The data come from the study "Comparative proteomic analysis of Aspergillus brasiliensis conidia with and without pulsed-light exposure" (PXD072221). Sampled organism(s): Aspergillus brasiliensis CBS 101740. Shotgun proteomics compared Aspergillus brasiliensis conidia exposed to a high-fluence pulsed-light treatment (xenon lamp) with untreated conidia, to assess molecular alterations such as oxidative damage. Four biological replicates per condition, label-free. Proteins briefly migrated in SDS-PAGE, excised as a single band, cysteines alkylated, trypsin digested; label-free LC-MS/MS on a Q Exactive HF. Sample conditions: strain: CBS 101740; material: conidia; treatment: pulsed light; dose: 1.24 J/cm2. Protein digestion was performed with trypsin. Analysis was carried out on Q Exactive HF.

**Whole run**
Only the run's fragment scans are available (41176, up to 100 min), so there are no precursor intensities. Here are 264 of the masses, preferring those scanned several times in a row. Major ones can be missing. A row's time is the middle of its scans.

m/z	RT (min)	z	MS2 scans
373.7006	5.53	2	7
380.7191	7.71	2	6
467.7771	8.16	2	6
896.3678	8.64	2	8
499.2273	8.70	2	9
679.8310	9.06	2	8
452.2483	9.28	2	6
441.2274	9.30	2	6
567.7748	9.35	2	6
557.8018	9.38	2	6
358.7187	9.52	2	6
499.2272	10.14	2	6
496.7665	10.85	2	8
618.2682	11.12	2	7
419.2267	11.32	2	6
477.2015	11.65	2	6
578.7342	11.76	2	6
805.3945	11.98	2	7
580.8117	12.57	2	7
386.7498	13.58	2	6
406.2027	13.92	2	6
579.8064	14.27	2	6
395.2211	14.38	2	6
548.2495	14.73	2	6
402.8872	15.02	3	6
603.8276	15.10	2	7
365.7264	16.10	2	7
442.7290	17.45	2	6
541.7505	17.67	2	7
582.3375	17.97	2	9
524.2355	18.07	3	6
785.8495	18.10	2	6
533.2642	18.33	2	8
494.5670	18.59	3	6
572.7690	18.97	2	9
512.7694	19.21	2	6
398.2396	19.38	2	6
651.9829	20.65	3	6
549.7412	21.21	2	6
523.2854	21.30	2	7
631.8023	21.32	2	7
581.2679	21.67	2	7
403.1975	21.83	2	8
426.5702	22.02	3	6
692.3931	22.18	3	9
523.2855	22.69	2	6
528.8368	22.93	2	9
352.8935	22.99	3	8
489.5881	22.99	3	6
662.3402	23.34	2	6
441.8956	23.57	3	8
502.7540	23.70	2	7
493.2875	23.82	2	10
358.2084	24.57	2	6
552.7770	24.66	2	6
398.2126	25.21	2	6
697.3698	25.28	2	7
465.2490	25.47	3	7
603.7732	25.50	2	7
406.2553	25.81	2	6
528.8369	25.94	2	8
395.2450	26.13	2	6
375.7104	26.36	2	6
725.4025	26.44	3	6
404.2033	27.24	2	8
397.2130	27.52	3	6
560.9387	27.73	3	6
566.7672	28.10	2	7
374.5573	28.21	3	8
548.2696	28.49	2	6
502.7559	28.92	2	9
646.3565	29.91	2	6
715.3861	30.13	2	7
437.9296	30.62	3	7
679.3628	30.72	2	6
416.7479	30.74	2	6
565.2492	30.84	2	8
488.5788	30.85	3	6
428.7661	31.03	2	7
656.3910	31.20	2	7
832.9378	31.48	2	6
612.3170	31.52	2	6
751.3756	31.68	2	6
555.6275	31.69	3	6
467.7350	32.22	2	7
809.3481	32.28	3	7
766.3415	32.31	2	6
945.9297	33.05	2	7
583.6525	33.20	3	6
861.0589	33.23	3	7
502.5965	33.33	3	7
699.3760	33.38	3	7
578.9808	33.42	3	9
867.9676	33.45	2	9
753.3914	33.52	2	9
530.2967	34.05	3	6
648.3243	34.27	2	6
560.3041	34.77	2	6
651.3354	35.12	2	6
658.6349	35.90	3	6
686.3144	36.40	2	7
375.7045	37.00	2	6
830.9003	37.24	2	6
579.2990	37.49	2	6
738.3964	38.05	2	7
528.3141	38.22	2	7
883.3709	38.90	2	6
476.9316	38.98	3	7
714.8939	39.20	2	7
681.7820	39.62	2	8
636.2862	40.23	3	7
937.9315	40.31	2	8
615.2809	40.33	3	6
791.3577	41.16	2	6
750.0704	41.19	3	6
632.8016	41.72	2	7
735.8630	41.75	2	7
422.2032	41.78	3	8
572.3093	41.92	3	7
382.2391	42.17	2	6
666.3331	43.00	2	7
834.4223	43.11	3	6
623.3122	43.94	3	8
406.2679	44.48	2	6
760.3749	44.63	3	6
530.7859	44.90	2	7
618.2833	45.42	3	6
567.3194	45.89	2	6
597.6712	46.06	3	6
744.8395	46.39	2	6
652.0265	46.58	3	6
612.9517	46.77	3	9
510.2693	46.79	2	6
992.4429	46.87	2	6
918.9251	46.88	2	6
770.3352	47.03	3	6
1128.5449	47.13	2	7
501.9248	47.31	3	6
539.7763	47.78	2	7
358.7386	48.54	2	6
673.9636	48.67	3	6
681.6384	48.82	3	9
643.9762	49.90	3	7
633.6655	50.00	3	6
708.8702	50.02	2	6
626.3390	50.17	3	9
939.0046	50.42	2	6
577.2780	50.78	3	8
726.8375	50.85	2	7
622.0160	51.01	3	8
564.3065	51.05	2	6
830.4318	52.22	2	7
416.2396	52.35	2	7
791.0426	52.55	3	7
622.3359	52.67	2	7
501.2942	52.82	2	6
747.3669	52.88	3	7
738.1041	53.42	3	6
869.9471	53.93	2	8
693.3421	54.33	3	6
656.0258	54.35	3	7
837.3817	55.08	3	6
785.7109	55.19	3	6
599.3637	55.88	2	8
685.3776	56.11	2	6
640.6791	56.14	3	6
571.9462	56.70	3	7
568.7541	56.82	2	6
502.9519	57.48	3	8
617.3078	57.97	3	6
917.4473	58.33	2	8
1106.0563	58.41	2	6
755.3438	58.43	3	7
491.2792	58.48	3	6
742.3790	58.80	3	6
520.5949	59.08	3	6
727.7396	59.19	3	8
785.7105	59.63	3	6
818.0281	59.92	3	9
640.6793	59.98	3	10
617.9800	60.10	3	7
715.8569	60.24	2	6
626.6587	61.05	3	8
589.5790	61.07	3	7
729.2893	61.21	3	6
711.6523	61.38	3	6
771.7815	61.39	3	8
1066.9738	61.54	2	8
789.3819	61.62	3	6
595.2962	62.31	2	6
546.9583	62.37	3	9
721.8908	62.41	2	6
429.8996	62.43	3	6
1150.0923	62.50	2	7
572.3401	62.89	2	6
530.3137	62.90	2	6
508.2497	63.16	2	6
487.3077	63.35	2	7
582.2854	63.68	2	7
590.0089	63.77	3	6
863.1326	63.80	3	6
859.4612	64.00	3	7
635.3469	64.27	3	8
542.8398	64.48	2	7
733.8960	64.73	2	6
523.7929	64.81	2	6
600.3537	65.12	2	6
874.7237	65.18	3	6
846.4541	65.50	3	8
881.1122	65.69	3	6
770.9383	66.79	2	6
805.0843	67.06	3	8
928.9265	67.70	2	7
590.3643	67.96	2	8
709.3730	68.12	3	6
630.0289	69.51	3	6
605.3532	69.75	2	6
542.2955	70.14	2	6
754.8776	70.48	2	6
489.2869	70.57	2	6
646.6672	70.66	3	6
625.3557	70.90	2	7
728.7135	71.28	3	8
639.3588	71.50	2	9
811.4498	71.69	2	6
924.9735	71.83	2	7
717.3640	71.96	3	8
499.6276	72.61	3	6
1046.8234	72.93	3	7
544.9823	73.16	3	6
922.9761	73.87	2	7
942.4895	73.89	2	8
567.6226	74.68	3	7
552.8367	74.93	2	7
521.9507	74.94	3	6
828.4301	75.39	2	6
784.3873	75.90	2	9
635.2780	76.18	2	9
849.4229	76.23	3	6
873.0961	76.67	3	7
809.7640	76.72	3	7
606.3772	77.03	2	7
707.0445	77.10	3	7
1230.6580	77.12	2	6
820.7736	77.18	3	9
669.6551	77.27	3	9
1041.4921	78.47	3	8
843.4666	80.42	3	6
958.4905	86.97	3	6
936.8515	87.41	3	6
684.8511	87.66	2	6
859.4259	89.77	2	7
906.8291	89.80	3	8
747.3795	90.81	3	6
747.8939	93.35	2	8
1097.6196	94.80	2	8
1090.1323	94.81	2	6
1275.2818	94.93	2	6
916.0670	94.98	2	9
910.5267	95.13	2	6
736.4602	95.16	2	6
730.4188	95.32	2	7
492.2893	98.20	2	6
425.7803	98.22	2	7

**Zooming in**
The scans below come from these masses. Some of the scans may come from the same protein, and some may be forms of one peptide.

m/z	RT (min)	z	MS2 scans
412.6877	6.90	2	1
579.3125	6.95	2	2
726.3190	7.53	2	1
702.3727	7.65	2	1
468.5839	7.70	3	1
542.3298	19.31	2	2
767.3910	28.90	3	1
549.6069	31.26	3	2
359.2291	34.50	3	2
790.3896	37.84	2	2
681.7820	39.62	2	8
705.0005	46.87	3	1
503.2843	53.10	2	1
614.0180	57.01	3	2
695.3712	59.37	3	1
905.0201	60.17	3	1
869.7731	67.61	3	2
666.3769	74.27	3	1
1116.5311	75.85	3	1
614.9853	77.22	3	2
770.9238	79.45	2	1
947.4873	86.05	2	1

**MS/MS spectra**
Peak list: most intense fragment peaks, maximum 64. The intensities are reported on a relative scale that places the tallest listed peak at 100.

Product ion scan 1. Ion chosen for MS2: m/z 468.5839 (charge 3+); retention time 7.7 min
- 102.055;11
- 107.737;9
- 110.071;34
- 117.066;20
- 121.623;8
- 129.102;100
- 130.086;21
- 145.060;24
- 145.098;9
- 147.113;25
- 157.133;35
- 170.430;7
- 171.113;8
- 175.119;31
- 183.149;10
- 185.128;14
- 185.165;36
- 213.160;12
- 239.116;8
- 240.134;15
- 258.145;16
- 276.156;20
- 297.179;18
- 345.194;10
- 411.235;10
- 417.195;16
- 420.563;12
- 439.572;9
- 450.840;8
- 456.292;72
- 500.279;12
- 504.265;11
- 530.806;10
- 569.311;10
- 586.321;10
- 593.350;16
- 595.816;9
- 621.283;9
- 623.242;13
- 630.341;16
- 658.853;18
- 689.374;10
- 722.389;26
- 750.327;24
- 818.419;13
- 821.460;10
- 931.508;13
Shortlist:
#1 SGAEKLEGKVEEK, probability 99%
Source protein: Calcofluor white hypersensitive protein (ASPBRDRAFT_43371, A0A1L9UJY3)
Fragment matches: 102.055 E immonium, 117.066 a2, 129.102 y1-H2O, 130.086 y1-NH3, 145.060 b2, 147.113 y1, 258.145 y2-H2O, 276.156 y2, 345.194 y6++, 420.563 y11+++, 439.572 y12+++, 500.279 b10++, 504.265 y4, 586.321 b6, 630.341 y11++, 658.853 y12++, 689.374 y6, 818.419 y7, 931.508 y8

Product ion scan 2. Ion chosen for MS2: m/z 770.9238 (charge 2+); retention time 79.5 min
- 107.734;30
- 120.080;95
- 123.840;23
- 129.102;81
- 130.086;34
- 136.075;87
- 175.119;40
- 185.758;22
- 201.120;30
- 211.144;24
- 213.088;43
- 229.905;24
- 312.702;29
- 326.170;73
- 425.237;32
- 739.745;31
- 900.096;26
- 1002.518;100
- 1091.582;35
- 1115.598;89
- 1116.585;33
Shortlist:
#1 DPIVIGVDVAEGSLR via the M+1 peak, probability 90%
Source protein: Eukaryotic translation initiation factor 5B (ASPBRDRAFT_193814, A0A1L9UTS9)
Fragment matches: 175.119 y1, 213.088 b2, 326.170 b3, 425.237 b4, 1002.518 y10, 1115.598 y11

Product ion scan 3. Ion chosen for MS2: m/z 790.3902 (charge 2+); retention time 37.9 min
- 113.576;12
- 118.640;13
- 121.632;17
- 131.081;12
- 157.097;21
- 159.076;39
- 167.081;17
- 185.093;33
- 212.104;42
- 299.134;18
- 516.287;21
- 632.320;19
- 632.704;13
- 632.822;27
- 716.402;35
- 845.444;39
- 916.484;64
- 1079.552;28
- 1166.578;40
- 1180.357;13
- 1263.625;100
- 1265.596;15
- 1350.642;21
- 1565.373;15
Shortlist:
#1 C[+57.0215]RTITAVNGTEAMR, probability 50%
Source protein: non-specific serine/threonine protein kinase (ASPBRDRAFT_198553, A0A1L9UBQ0), if the peptide is right
Fragment matches: 299.134 b2-H2O, 632.320 b5, 916.484 b8, 1263.625 y12

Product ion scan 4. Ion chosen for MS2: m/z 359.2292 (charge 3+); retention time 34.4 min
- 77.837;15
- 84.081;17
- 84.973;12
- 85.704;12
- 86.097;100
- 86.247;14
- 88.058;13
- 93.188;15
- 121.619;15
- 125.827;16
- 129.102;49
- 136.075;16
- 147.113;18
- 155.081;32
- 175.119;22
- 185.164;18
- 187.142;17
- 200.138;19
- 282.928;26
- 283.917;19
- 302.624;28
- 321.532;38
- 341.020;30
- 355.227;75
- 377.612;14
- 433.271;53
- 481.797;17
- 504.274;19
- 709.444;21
Shortlist:
#1 LPGVPALRPR, probability 90%
Source protein: Ribosomal protein L34Ae (ASPBRDRAFT_123977, A0A1L9UM78)
Fragment matches: 86.097 L/I immonium, 175.119 y1, 321.532 y9+++, 355.227 y6++, 433.271 y8++, 481.797 y9++, 709.444 y6

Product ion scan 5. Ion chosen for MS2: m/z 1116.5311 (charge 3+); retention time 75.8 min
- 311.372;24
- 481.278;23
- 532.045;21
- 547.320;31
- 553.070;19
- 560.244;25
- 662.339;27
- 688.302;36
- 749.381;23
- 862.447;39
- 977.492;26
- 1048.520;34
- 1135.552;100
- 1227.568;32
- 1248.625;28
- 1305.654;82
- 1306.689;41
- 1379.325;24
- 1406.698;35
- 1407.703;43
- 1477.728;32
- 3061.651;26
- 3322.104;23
Shortlist:
#1 NPANYQPVVDEINSSGGQATGISADLSDTTGIR, probability 90%
Source protein: Oxidoreductase (ASPBRDRAFT_202264, A0A1L9UZY0)
Fragment matches: 547.320 y5, 560.244 b5, 662.339 y6, 688.302 b6, 749.381 y7, 862.447 y8, 977.492 y9, 1048.520 y10, 1135.552 y11, 1227.568 b11, 1248.625 y12, 1305.654 y13, 1406.698 y14, 1407.703 y14 M+1, 1477.728 y15

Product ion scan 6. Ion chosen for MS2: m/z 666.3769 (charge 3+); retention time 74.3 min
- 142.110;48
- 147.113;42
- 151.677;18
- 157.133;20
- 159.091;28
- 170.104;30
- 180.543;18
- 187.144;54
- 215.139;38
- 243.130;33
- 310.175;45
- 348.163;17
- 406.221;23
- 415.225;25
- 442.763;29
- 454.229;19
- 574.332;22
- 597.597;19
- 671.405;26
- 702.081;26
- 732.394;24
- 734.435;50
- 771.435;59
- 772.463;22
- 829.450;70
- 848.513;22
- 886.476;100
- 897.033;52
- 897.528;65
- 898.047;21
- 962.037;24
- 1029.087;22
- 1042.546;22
Shortlist:
#1 [+42.0106]-ATKPFAIIAGVGPGTGASIAR, probability 90%
Source protein: Oxidoreductase (ASPBRDRAFT_202264, A0A1L9UZY0)
Fragment matches: 406.221 y9-H2O++, 415.225 y9++, 442.763 b8++, 574.332 y6, 732.394 y8, 771.435 b7, 829.450 y9, 886.476 y10, 1042.546 y12

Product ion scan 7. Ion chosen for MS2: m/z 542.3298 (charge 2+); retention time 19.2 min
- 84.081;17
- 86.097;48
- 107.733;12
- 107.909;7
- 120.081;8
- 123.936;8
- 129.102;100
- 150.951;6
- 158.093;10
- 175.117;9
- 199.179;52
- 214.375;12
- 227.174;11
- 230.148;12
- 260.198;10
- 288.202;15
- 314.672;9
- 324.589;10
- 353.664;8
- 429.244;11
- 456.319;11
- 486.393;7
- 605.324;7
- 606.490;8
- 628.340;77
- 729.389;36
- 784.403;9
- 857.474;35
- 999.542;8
Shortlist:
#1 IIKTPGGELR, probability 99%
Source protein: Ribosomal protein L34Ae (ASPBRDRAFT_123977, A0A1L9UM78)
Fragment matches: 84.081 K-NH3 immonium, 86.097 L/I immonium, 158.093 y1-NH3, 175.117 y1, 199.179 a2, 227.174 b2, 230.148 KT internal, 288.202 y2, 314.672 y6++, 429.244 y8++, 456.319 b4, 628.340 y6, 729.389 y7, 857.474 y8

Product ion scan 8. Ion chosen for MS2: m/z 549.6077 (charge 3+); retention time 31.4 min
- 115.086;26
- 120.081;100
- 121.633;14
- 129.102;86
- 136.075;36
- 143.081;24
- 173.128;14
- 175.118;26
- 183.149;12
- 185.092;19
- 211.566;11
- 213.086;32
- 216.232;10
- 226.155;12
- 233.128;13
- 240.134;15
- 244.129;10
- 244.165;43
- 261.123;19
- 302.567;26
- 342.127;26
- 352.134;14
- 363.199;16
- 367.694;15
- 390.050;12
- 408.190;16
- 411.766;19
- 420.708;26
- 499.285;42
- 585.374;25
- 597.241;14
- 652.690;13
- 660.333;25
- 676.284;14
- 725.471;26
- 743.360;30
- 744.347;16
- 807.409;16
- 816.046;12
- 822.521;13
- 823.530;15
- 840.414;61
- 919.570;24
Shortlist:
#1 AAEKPYFPDEPSAPK, probability 90%
Source protein: 4-aminobutyrate aminotransferase (ASPBRDRAFT_133004, A0A1L9UAE8)
Fragment matches: 115.086 a2, 120.081 F immonium, 129.102 y1-H2O, 136.075 Y immonium, 143.081 b2, 185.092 PS internal, 213.086 PD internal, 226.155 y2-H2O, 233.128 PY-CO internal, 240.134 b5-H2O++, 244.129 a3, 244.165 y2, 261.123 PY internal, 342.127 PDE internal, 408.190 PYF internal, 420.708 y8++, 499.285 y5, 660.333 b6, 743.360 y7, 744.347 y13-NH3++, 807.409 b7, 840.414 y8

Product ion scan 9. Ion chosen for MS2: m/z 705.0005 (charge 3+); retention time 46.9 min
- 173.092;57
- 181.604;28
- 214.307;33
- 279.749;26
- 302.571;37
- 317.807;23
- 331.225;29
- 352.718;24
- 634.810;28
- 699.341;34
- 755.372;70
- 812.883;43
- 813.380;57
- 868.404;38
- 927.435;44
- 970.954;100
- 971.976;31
Shortlist:
#1 TASTQDIQFESSSVWDRR, probability 90%
Source protein: Trehalase (ASPBRDRAFT_120012, A0A1L9US54)
Fragment matches: 173.092 b2, 331.225 y2, 634.810 y10++, 699.341 precursor-NH3+++, 755.372 y12++, 812.883 y13++, 813.380 y13++ M+1, 868.404 y14-NH3++, 927.435 y15++, 970.954 y16++

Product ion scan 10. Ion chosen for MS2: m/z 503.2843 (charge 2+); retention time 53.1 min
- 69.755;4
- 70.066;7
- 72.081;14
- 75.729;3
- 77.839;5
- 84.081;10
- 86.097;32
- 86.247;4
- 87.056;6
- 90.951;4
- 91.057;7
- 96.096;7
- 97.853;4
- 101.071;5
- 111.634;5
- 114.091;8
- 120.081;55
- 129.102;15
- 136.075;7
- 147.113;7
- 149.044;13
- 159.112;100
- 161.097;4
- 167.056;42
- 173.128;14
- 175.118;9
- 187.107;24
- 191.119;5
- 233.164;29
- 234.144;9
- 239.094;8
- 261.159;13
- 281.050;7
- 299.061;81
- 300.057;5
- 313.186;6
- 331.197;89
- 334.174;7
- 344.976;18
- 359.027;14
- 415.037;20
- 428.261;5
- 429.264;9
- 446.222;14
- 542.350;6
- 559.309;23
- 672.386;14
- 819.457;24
Shortlist:
#1 SVFIIDPSK, probability 99%
Source protein: Thioredoxin domain-containing protein (ASPBRDRAFT_44112, A0A1L9UHR9)
Fragment matches: 70.066 P immonium, 72.081 V immonium, 84.081 K-NH3 immonium, 86.097 L/I immonium, 120.081 F immonium, 129.102 y1-H2O, 147.113 y1, 159.112 a2, 187.107 b2, 233.164 FI-CO internal, 234.144 y2, 261.159 FI internal, 313.186 y3-H2O, 331.197 y3, 334.174 b3, 446.222 y4, 559.309 y5, 672.386 y6, 819.457 y7

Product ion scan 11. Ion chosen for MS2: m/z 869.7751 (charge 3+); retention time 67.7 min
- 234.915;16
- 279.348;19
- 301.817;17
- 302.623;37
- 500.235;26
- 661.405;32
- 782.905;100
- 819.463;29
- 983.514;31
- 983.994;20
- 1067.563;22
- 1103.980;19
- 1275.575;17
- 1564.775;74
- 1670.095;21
Shortlist:
#1 AAPSTDVWSKPPSTDTFSAPILYR, probability 60%
Source protein: Beta-xylosidase C-terminal Concanavalin A-like domain-containing protein (ASPBRDRAFT_51220, A0A1L9UUQ8), if the peptide is right
Fragment matches: 500.235 PSTDV internal, 661.405 y5, 782.905 y14++, 819.463 y7, 983.514 y17++, 1564.775 y14

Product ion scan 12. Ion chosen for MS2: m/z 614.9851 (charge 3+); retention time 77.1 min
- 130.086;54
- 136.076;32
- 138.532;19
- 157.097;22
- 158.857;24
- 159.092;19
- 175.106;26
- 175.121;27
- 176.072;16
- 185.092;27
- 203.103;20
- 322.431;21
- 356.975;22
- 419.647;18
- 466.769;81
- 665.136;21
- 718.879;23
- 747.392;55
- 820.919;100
Shortlist:
#1 TTFGFELDLRPYVER, probability 90%
Source protein: Oxidoreductase (ASPBRDRAFT_202264, A0A1L9UZY0)
Fragment matches: 136.076 Y immonium, 175.106 a2, 175.121 y1, 185.092 b2-H2O, 203.103 b2, 466.769 y7++, 718.879 y11++, 747.392 y12++, 820.919 y13++

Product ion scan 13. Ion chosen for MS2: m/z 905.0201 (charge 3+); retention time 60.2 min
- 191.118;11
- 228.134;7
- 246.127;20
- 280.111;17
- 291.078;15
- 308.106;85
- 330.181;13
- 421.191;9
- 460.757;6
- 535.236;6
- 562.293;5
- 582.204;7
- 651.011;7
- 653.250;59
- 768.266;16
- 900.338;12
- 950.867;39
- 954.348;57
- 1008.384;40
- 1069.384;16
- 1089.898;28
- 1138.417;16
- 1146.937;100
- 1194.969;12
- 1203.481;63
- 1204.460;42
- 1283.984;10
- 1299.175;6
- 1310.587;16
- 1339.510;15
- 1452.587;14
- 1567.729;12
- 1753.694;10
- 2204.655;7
Shortlist:
#1 FC[+57.0215]INYDTNC[+57.0215]RNWDWDAC[+57.0215]SC[+57.0215]R, probability 99%
Source protein: Uncharacterized protein (ASPBRDRAFT_78115, A0A1L9U876)
Fragment matches: 228.134 IN internal, 280.111 a2, 308.106 b2, 421.191 b3, 535.236 b4, 582.204 y4, 653.250 y5, 768.266 y6, 900.338 y13++, 950.867 y14++, 954.348 y7, 1008.384 y15++, 1069.384 y8, 1089.898 y16++, 1138.417 y17-NH3++, 1146.937 y17++, 1194.969 y18-NH3++, 1203.481 y18++

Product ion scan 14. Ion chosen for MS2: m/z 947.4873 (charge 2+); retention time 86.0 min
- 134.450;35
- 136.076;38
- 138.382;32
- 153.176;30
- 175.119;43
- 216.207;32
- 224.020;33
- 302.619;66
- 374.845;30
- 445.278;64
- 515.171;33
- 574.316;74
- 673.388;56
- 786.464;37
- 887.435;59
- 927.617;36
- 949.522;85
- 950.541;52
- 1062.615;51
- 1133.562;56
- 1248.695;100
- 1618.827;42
Shortlist:
#1 ESDNSLWIYLVEGIQK, probability 90%
Source protein: Beta-xylosidase C-terminal Concanavalin A-like domain-containing protein (ASPBRDRAFT_51220, A0A1L9UUQ8)
Fragment matches: 136.076 Y immonium, 445.278 y4, 515.171 b5-H2O, 574.316 y5, 673.388 y6, 786.464 y7, 949.522 y8, 1062.615 y9, 1248.695 y10

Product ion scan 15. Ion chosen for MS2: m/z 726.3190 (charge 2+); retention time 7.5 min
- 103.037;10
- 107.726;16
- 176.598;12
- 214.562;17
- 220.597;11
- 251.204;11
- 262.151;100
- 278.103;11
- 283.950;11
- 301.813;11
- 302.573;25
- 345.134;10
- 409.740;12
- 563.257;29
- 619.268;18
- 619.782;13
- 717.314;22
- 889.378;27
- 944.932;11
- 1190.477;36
Shortlist:
#1 VDRDC[+57.0215]KDWDSR, probability 90%
Source protein: Uncharacterized protein (ASPBRDRAFT_78115, A0A1L9U876)
Fragment matches: 262.151 y2, 563.257 y4, 619.268 y9++, 717.314 precursor-H2O++, 889.378 b7, 1190.477 b9

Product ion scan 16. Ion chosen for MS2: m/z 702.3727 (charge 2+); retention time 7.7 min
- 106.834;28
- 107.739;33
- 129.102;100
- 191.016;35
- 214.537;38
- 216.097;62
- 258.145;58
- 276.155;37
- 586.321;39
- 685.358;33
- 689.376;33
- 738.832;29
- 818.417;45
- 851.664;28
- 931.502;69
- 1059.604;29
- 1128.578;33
The same neutral mass as scan 1, in a different charge state and at about the same time. Shared peaks include that scan's b6, y2, y6, y7 and y8.
Shortlist:
#1 SGAEKLEGKVEEK, probability 99%
Source protein: Calcofluor white hypersensitive protein (ASPBRDRAFT_43371, A0A1L9UJY3)
Fragment matches: 129.102 y1-H2O, 216.097 b3, 258.145 y2-H2O, 276.155 y2, 586.321 b6, 689.376 y6, 818.417 y7, 931.502 y8, 1059.604 y9, 1128.578 b11

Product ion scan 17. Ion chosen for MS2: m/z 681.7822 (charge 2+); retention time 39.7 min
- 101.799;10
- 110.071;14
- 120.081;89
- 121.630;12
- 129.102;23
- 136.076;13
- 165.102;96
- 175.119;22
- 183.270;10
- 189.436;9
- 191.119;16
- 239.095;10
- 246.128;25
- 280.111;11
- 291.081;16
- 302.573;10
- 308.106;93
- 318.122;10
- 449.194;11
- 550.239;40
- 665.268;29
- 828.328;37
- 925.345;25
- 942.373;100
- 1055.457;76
Shortlist:
#1 FC[+57.0215]INYDTNC[+57.0215]R, probability 99%
Source protein: Uncharacterized protein (ASPBRDRAFT_78115, A0A1L9U876)
Fragment matches: 120.081 F immonium, 136.076 Y immonium, 175.119 y1, 280.111 a2, 308.106 b2, 318.122 y2-NH3, 449.194 y3, 550.239 y4, 665.268 y5, 828.328 y6, 925.345 y7-NH3, 942.373 y7, 1055.457 y8

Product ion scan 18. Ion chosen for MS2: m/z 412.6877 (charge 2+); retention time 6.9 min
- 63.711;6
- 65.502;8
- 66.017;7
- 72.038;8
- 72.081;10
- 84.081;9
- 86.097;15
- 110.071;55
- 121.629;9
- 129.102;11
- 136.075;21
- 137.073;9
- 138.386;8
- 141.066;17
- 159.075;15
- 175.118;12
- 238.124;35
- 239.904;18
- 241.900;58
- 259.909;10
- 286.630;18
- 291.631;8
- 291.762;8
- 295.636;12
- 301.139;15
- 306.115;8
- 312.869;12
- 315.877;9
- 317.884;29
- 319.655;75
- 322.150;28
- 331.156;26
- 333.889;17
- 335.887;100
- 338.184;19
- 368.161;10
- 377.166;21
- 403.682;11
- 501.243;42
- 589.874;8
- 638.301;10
Shortlist: unidentified

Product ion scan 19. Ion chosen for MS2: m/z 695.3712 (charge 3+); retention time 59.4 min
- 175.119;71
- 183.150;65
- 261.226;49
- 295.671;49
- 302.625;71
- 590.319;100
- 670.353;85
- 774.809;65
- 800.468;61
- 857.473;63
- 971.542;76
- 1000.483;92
Shortlist:
#1 EGDRIVLC[+57.0215]GLNGPISTNIR, probability 90%
Source protein: Eukaryotic translation initiation factor 5B (ASPBRDRAFT_193814, A0A1L9UTS9)
Fragment matches: 175.119 y1, 295.671 y5++, 590.319 y5, 670.353 b6, 800.468 y7, 857.473 y8, 971.542 y9, 1000.483 b9

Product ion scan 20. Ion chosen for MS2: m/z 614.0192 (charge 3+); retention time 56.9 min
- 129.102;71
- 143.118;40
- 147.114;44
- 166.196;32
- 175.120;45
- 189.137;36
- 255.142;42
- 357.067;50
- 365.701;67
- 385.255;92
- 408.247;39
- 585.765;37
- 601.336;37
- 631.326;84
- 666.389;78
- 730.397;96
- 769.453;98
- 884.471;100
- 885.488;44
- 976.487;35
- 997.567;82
Shortlist:
#1 GIHVSHVIIDGVIDIPR, probability 90%
Source protein: Oxidoreductase (ASPBRDRAFT_202264, A0A1L9UZY0)
Fragment matches: 143.118 a2, 175.120 y1, 255.142 y2-NH3, 365.701 b7++, 385.255 y3, 631.326 b6, 730.397 b7, 769.453 y7, 884.471 y8, 997.567 y9

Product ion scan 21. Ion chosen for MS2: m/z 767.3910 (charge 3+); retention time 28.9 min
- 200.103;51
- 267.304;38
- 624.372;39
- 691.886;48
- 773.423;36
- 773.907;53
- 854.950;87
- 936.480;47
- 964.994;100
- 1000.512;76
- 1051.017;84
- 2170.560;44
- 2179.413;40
Shortlist:
#1 AQTAGYYYGNPALRPNKPYR, probability 90%
Source protein: 4-aminobutyrate aminotransferase (ASPBRDRAFT_133004, A0A1L9UAE8)
Fragment matches: 200.103 b2, 691.886 y12++, 773.423 y13++, 854.950 y14++, 936.480 y15++, 964.994 y16++, 1000.512 y17++

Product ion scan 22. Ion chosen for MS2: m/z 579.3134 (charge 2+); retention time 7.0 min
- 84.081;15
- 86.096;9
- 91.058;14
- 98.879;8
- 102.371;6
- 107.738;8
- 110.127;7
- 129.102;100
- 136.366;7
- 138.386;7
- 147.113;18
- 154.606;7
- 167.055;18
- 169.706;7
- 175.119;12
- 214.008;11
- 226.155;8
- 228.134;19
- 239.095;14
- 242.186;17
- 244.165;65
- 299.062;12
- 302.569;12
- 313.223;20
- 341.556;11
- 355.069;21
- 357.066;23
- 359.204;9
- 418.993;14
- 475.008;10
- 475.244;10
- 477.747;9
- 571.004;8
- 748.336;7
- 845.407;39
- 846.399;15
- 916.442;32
Shortlist:
#1 LKAPTGDQAEK, probability 80%
Source protein: Calcofluor white hypersensitive protein (ASPBRDRAFT_43371, A0A1L9UJY3), if the peptide is right
Fragment matches: 84.081 K-NH3 immonium, 86.096 L/I immonium, 129.102 y1-H2O, 147.113 y1, 242.186 b2, 313.223 b3, 475.244 y4, 748.336 y7, 845.407 y8, 916.442 y9

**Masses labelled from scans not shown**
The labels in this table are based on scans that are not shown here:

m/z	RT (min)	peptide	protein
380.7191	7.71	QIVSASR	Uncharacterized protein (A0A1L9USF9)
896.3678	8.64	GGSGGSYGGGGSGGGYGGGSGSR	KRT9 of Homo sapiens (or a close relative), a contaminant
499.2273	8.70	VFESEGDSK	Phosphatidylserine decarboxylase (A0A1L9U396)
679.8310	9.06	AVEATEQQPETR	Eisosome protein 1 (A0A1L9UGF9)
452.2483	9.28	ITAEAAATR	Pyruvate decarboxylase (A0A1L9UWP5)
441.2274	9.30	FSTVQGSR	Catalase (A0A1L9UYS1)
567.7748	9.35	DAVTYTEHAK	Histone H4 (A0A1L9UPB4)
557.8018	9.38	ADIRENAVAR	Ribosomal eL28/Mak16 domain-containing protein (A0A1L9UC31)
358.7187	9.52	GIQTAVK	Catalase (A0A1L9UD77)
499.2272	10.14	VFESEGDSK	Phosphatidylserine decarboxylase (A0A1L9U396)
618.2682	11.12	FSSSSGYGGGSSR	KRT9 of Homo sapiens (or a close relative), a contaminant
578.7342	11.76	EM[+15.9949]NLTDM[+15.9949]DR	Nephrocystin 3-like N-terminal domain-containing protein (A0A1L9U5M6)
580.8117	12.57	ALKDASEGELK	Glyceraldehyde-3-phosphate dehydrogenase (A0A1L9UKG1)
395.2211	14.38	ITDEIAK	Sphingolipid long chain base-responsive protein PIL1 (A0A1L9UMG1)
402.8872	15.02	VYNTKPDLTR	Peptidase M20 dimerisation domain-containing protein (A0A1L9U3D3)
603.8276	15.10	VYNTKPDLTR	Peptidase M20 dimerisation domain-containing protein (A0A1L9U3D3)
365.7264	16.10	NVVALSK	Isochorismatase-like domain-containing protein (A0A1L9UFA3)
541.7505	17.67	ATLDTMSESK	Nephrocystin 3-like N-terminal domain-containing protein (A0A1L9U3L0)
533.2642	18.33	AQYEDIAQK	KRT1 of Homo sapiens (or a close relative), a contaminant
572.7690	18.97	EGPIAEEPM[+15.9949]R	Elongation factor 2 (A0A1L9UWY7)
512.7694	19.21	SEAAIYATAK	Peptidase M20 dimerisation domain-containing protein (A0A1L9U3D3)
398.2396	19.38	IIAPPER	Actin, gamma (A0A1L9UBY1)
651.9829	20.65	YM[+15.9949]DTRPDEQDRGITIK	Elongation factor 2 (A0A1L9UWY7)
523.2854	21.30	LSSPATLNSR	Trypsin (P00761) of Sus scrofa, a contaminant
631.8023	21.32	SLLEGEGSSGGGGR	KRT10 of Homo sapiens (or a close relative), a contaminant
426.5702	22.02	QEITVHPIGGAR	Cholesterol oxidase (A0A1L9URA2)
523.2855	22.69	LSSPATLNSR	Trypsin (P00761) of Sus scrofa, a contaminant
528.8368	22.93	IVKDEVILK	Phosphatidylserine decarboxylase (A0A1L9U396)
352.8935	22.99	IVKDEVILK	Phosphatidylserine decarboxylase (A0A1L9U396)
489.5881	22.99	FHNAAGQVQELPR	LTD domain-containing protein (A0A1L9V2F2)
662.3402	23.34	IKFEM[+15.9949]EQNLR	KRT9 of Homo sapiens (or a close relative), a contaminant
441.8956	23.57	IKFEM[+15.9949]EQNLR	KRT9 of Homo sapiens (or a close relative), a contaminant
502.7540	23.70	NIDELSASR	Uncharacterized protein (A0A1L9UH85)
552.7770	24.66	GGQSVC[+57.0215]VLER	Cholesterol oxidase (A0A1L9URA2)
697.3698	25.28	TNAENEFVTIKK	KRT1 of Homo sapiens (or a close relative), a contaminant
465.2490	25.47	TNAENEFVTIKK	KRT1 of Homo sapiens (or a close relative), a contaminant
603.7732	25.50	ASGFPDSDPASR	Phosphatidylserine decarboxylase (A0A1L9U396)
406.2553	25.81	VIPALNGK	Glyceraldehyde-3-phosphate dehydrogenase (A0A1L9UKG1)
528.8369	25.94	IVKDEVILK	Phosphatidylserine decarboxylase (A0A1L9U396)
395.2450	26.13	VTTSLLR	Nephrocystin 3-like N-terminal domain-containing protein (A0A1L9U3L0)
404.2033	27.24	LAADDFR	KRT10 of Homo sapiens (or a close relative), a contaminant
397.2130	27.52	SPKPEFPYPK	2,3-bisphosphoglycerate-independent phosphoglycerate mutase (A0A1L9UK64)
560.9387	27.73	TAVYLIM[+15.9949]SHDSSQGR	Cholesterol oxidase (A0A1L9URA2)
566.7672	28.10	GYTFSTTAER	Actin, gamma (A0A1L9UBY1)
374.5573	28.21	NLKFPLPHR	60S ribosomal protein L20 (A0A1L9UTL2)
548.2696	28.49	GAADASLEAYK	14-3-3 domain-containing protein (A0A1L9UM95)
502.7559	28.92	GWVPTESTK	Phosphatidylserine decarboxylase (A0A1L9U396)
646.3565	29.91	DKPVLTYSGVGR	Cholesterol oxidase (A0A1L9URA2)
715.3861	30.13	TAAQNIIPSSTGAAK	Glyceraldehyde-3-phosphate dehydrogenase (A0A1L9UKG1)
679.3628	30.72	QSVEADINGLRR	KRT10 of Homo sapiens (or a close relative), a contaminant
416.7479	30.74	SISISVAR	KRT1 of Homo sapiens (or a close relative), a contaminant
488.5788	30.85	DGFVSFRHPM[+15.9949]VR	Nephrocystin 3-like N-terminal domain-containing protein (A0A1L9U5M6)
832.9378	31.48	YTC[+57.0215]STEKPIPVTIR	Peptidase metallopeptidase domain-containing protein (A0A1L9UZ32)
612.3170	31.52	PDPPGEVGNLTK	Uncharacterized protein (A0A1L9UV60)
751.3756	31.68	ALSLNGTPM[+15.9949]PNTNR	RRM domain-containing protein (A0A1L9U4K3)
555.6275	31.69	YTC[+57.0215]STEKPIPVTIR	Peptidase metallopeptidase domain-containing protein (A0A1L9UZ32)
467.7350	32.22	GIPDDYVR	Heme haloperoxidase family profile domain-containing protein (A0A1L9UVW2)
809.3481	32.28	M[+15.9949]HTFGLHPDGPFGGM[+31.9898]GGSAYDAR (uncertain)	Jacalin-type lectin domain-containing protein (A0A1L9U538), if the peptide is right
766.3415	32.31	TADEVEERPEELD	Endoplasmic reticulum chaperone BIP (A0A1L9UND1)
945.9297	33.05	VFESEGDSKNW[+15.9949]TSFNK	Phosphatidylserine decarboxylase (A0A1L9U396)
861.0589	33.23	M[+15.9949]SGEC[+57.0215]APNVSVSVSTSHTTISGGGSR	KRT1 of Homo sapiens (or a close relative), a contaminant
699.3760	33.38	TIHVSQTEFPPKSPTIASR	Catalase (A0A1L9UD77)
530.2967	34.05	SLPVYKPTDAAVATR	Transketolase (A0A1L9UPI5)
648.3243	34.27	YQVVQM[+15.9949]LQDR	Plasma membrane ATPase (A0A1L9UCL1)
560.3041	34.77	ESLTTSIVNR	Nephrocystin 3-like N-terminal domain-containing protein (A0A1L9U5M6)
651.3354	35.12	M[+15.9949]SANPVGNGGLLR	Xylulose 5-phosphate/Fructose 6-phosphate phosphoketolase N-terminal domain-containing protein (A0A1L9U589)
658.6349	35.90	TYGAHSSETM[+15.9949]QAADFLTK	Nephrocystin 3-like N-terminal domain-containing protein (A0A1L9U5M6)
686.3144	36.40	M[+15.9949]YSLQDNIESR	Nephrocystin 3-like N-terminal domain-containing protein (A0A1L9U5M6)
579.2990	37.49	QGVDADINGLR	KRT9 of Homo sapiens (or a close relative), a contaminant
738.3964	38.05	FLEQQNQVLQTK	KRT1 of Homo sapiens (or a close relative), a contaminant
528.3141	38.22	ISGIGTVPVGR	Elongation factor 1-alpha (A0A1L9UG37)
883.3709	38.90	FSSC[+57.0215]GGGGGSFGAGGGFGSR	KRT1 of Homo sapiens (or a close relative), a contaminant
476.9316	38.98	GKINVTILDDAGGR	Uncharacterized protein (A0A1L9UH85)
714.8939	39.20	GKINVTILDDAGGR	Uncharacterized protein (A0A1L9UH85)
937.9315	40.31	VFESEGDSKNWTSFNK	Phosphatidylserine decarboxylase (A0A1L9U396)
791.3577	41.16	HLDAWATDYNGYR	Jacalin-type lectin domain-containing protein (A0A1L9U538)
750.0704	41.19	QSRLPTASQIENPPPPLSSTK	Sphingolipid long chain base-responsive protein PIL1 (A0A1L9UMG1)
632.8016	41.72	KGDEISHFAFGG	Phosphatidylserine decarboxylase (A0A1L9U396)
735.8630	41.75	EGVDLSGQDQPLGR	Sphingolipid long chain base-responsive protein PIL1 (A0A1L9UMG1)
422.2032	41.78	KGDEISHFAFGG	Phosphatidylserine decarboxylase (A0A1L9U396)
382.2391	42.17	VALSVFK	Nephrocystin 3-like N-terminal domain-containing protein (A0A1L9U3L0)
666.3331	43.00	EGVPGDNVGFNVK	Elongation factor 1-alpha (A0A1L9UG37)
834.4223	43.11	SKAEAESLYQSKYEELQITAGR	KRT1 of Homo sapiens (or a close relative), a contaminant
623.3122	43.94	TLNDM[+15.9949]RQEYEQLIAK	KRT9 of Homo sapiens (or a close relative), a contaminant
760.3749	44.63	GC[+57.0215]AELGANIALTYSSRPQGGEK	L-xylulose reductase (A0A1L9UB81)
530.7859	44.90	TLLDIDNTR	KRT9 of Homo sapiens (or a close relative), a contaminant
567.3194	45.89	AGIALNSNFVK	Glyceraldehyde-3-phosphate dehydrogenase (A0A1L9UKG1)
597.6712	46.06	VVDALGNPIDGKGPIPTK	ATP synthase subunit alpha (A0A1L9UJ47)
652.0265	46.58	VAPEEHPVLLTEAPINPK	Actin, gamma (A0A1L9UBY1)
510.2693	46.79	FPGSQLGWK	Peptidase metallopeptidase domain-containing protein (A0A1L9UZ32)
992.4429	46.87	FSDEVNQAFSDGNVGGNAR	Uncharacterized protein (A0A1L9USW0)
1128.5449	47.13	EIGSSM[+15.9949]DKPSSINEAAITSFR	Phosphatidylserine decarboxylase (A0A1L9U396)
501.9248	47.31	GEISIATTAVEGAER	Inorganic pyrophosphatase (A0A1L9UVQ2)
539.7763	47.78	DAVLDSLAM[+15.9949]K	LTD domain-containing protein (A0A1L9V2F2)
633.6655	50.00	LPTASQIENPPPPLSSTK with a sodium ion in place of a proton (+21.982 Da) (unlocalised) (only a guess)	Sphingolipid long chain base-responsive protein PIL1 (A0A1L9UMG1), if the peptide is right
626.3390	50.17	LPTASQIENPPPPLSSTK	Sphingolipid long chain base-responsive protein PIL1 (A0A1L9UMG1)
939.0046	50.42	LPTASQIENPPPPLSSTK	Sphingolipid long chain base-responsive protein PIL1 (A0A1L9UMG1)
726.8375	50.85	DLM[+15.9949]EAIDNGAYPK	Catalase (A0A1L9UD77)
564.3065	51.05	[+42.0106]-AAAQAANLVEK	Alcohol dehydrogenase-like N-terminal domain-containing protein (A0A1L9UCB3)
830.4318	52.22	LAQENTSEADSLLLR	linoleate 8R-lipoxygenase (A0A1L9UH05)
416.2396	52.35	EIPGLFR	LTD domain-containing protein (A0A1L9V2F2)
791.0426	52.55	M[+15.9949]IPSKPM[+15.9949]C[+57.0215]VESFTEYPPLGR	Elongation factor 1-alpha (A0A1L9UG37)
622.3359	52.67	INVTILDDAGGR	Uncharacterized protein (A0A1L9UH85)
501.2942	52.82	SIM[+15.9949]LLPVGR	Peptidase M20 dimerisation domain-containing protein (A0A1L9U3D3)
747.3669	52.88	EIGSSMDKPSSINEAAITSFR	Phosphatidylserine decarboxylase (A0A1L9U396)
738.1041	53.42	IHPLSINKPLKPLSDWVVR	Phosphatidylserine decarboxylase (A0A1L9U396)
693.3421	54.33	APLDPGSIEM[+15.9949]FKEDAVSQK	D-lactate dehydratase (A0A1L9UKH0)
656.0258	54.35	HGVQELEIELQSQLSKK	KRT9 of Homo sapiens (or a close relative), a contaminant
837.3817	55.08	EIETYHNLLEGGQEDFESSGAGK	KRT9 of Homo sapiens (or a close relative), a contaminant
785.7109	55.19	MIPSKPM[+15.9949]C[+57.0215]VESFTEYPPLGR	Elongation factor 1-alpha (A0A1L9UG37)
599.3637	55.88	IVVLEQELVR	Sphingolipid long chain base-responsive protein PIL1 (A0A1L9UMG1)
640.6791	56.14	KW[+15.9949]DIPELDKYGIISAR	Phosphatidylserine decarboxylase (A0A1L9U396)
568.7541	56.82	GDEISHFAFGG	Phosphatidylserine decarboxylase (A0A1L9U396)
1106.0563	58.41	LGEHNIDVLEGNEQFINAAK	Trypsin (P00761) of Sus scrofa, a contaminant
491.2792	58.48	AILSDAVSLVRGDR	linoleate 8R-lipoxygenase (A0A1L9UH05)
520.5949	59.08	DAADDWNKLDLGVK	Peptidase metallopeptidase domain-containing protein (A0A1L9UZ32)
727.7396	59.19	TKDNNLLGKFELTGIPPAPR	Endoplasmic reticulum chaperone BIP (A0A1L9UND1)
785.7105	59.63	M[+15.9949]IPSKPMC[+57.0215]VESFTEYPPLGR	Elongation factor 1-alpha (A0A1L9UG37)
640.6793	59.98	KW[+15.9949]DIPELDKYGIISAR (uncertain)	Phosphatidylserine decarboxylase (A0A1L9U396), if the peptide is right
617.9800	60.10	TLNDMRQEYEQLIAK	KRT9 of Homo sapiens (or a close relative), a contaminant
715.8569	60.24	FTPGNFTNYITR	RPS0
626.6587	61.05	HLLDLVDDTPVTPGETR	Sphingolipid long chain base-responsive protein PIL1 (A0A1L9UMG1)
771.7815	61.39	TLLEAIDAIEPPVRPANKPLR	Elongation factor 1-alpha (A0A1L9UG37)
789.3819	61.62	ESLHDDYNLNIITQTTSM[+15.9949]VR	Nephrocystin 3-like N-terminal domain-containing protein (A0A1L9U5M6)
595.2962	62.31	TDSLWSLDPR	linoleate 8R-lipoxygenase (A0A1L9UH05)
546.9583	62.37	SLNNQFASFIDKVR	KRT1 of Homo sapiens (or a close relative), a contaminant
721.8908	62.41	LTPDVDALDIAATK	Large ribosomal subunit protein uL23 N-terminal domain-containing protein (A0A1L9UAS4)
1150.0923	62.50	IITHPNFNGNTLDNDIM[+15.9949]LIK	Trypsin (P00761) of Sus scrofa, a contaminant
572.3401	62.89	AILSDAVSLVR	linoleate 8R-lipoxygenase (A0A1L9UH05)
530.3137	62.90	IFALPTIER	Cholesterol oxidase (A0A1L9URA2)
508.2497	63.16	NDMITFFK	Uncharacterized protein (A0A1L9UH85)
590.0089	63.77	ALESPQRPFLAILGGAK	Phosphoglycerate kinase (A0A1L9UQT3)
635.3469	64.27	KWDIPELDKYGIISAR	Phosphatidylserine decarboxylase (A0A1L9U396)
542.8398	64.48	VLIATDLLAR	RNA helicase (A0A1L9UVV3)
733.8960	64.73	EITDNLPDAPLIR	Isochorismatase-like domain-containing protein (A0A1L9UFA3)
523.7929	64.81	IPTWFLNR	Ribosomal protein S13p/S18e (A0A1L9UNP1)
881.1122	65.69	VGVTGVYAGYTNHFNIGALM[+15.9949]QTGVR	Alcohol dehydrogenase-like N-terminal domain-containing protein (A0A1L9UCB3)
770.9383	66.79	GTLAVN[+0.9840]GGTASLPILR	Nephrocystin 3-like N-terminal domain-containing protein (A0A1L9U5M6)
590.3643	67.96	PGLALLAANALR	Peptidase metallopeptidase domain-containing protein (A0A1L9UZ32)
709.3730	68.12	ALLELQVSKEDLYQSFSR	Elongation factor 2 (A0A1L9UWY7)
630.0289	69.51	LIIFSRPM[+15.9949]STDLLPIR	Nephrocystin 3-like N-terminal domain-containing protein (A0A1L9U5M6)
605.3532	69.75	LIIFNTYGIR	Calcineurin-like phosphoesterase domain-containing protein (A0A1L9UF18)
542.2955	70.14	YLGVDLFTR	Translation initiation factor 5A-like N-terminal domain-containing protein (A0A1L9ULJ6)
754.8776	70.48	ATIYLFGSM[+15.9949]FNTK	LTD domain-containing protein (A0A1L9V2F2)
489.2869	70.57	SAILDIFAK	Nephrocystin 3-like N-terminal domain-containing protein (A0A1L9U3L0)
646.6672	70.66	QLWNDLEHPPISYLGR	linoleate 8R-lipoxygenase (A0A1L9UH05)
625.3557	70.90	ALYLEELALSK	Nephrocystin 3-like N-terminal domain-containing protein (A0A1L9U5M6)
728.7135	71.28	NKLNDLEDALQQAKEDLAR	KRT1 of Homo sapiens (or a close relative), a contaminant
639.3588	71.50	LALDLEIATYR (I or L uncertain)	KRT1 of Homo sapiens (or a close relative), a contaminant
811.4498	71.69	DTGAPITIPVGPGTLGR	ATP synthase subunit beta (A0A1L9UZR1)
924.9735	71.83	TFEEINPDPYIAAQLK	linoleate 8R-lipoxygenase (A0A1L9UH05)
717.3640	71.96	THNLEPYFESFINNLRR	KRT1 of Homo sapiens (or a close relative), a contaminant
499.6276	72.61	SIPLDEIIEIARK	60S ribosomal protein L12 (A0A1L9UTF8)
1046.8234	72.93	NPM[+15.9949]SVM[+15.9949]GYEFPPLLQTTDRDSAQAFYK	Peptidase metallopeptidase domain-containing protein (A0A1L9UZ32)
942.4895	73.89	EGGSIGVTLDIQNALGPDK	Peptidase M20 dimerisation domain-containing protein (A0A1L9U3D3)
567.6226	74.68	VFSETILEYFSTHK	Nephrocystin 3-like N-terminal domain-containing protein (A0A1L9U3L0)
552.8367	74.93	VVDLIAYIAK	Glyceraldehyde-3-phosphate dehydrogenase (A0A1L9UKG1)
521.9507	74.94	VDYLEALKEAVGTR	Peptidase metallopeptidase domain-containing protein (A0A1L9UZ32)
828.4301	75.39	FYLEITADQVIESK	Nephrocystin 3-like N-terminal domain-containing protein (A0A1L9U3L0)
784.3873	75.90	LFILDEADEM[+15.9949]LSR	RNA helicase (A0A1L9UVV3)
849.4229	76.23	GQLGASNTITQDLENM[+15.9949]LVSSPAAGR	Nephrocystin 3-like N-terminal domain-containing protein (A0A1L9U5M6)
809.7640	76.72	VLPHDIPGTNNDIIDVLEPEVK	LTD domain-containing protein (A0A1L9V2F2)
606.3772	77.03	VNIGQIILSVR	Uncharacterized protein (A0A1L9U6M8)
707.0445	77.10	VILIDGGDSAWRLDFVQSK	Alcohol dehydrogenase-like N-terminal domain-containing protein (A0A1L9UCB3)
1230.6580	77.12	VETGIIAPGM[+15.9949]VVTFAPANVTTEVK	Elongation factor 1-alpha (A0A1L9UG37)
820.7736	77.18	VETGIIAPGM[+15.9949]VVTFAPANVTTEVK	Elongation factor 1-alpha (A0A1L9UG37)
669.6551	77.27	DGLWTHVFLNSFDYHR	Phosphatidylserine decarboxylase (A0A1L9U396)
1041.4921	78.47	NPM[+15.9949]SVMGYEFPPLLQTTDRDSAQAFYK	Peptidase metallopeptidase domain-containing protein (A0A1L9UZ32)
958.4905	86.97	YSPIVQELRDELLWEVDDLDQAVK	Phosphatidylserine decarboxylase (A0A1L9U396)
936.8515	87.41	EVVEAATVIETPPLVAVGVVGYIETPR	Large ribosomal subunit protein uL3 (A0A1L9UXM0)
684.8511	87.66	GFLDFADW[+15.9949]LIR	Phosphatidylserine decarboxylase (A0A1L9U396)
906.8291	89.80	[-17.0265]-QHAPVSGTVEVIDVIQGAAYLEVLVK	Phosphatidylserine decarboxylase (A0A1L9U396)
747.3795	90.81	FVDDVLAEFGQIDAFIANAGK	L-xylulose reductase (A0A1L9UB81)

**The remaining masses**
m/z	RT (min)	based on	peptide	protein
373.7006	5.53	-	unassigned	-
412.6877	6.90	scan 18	unassigned	-
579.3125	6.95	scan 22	LKAPTGDQAEK (uncertain)	Calcofluor white hypersensitive protein (A0A1L9UJY3), if the peptide is right
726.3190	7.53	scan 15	VDRDC[+57.0215]KDWDSR	Uncharacterized protein (A0A1L9U876)
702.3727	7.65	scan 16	SGAEKLEGKVEEK	Calcofluor white hypersensitive protein (A0A1L9UJY3)
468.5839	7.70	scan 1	SGAEKLEGKVEEK	Calcofluor white hypersensitive protein (A0A1L9UJY3)
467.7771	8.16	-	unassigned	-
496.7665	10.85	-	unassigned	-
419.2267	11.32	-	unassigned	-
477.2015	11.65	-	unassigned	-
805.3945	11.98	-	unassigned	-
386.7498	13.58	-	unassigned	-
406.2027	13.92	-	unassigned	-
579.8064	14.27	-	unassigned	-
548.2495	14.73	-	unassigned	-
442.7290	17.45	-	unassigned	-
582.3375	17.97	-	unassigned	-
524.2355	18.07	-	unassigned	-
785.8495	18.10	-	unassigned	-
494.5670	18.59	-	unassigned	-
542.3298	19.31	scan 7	IIKTPGGELR	Ribosomal protein L34Ae (A0A1L9UM78)
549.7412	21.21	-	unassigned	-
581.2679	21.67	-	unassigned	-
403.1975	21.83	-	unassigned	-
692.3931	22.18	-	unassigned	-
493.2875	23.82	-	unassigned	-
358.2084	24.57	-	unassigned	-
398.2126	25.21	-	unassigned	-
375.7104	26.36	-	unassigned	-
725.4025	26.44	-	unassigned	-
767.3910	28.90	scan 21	AQTAGYYYGNPALRPNKPYR	4-aminobutyrate aminotransferase (A0A1L9UAE8)
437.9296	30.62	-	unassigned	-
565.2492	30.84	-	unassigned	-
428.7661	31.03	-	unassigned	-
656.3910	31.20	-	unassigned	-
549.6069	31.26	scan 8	AAEKPYFPDEPSAPK	4-aminobutyrate aminotransferase (A0A1L9UAE8)
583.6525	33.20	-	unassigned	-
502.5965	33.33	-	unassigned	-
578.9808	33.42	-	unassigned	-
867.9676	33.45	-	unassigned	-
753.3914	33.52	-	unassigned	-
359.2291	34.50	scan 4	LPGVPALRPR	Ribosomal protein L34Ae (A0A1L9UM78)
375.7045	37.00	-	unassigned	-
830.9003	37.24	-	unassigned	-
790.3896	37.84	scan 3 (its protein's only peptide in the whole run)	C[+57.0215]RTITAVNGTEAMR (uncertain)	non-specific serine/threonine protein kinase (A0A1L9UBQ0), if the peptide is right (rests on one peptide)
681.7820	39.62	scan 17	FC[+57.0215]INYDTNC[+57.0215]R	Uncharacterized protein (A0A1L9U876)
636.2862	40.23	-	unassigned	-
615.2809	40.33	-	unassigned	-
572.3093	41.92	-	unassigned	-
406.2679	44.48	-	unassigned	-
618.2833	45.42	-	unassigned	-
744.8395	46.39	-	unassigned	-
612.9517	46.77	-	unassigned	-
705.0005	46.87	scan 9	TASTQDIQFESSSVWDRR	Trehalase (A0A1L9US54)
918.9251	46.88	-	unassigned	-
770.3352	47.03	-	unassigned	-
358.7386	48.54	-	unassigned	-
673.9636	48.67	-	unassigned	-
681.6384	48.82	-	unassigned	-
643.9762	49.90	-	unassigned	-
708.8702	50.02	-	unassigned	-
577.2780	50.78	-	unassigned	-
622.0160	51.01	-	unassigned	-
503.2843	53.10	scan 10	SVFIIDPSK	Thioredoxin domain-containing protein (A0A1L9UHR9)
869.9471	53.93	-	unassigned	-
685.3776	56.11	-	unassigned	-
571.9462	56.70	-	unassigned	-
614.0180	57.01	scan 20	GIHVSHVIIDGVIDIPR	Oxidoreductase (A0A1L9UZY0)
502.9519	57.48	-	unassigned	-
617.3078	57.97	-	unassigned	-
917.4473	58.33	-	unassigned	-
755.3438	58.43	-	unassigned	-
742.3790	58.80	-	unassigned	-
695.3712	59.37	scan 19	EGDRIVLC[+57.0215]GLNGPISTNIR	Eukaryotic translation initiation factor 5B (A0A1L9UTS9)
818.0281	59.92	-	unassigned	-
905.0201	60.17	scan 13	FC[+57.0215]INYDTNC[+57.0215]RNWDWDAC[+57.0215]SC[+57.0215]R	Uncharacterized protein (A0A1L9U876)
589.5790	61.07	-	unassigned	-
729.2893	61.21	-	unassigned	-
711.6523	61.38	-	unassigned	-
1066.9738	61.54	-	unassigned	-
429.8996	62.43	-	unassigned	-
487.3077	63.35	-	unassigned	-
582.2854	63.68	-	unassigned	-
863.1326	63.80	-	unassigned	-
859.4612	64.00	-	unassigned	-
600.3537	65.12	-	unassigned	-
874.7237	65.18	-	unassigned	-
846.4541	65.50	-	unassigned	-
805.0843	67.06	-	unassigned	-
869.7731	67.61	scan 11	AAPSTDVWSKPPSTDTFSAPILYR (uncertain)	Beta-xylosidase C-terminal Concanavalin A-like domain-containing protein (A0A1L9UUQ8), if the peptide is right
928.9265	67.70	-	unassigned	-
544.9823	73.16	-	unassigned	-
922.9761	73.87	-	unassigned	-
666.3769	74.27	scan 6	[+42.0106]-ATKPFAIIAGVGPGTGASIAR	Oxidoreductase (A0A1L9UZY0)
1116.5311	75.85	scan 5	NPANYQPVVDEINSSGGQATGISADLSDTTGIR	Oxidoreductase (A0A1L9UZY0)
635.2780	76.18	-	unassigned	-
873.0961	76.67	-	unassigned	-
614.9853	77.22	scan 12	TTFGFELDLRPYVER	Oxidoreductase (A0A1L9UZY0)
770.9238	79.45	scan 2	DPIVIGVDVAEGSLR via the M+1 peak	Eukaryotic translation initiation factor 5B (A0A1L9UTS9)
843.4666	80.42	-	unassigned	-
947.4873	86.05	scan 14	ESDNSLWIYLVEGIQK	Beta-xylosidase C-terminal Concanavalin A-like domain-containing protein (A0A1L9UUQ8)
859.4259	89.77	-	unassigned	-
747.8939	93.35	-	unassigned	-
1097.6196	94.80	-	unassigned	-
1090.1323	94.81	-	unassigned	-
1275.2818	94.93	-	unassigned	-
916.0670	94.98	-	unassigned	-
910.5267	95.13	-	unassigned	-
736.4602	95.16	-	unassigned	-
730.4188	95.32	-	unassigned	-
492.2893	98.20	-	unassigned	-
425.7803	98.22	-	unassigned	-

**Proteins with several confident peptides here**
- Scans 2 and 19: 2 peptides of Eukaryotic translation initiation factor 5B (ASPBRDRAFT_193814, A0A1L9UTS9). These scans cover residues 724-742 and 944-958 of its 1063 residues.
- Scans 4 and 7: 2 peptides of Ribosomal protein L34Ae (ASPBRDRAFT_123977, A0A1L9UM78). These scans cover residues 23-32 and 52-61 of its 117 residues.
- Scans 5, 6, 12 and 20: 4 peptides of Oxidoreductase (ASPBRDRAFT_202264, A0A1L9UZY0). These scans cover residues 2-22, 36-68, 183-199 and 230-244 of its 245 residues.
- Scans 8 and 21: 2 peptides of 4-aminobutyrate aminotransferase (ASPBRDRAFT_133004, A0A1L9UAE8). These scans cover residues 31-45 and 358-377 of its 498 residues.
- Scans 13, 15 and 17: 3 peptides of Uncharacterized protein (ASPBRDRAFT_78115, A0A1L9U876). These scans cover residues 46-56 and 230-249 of its 249 residues.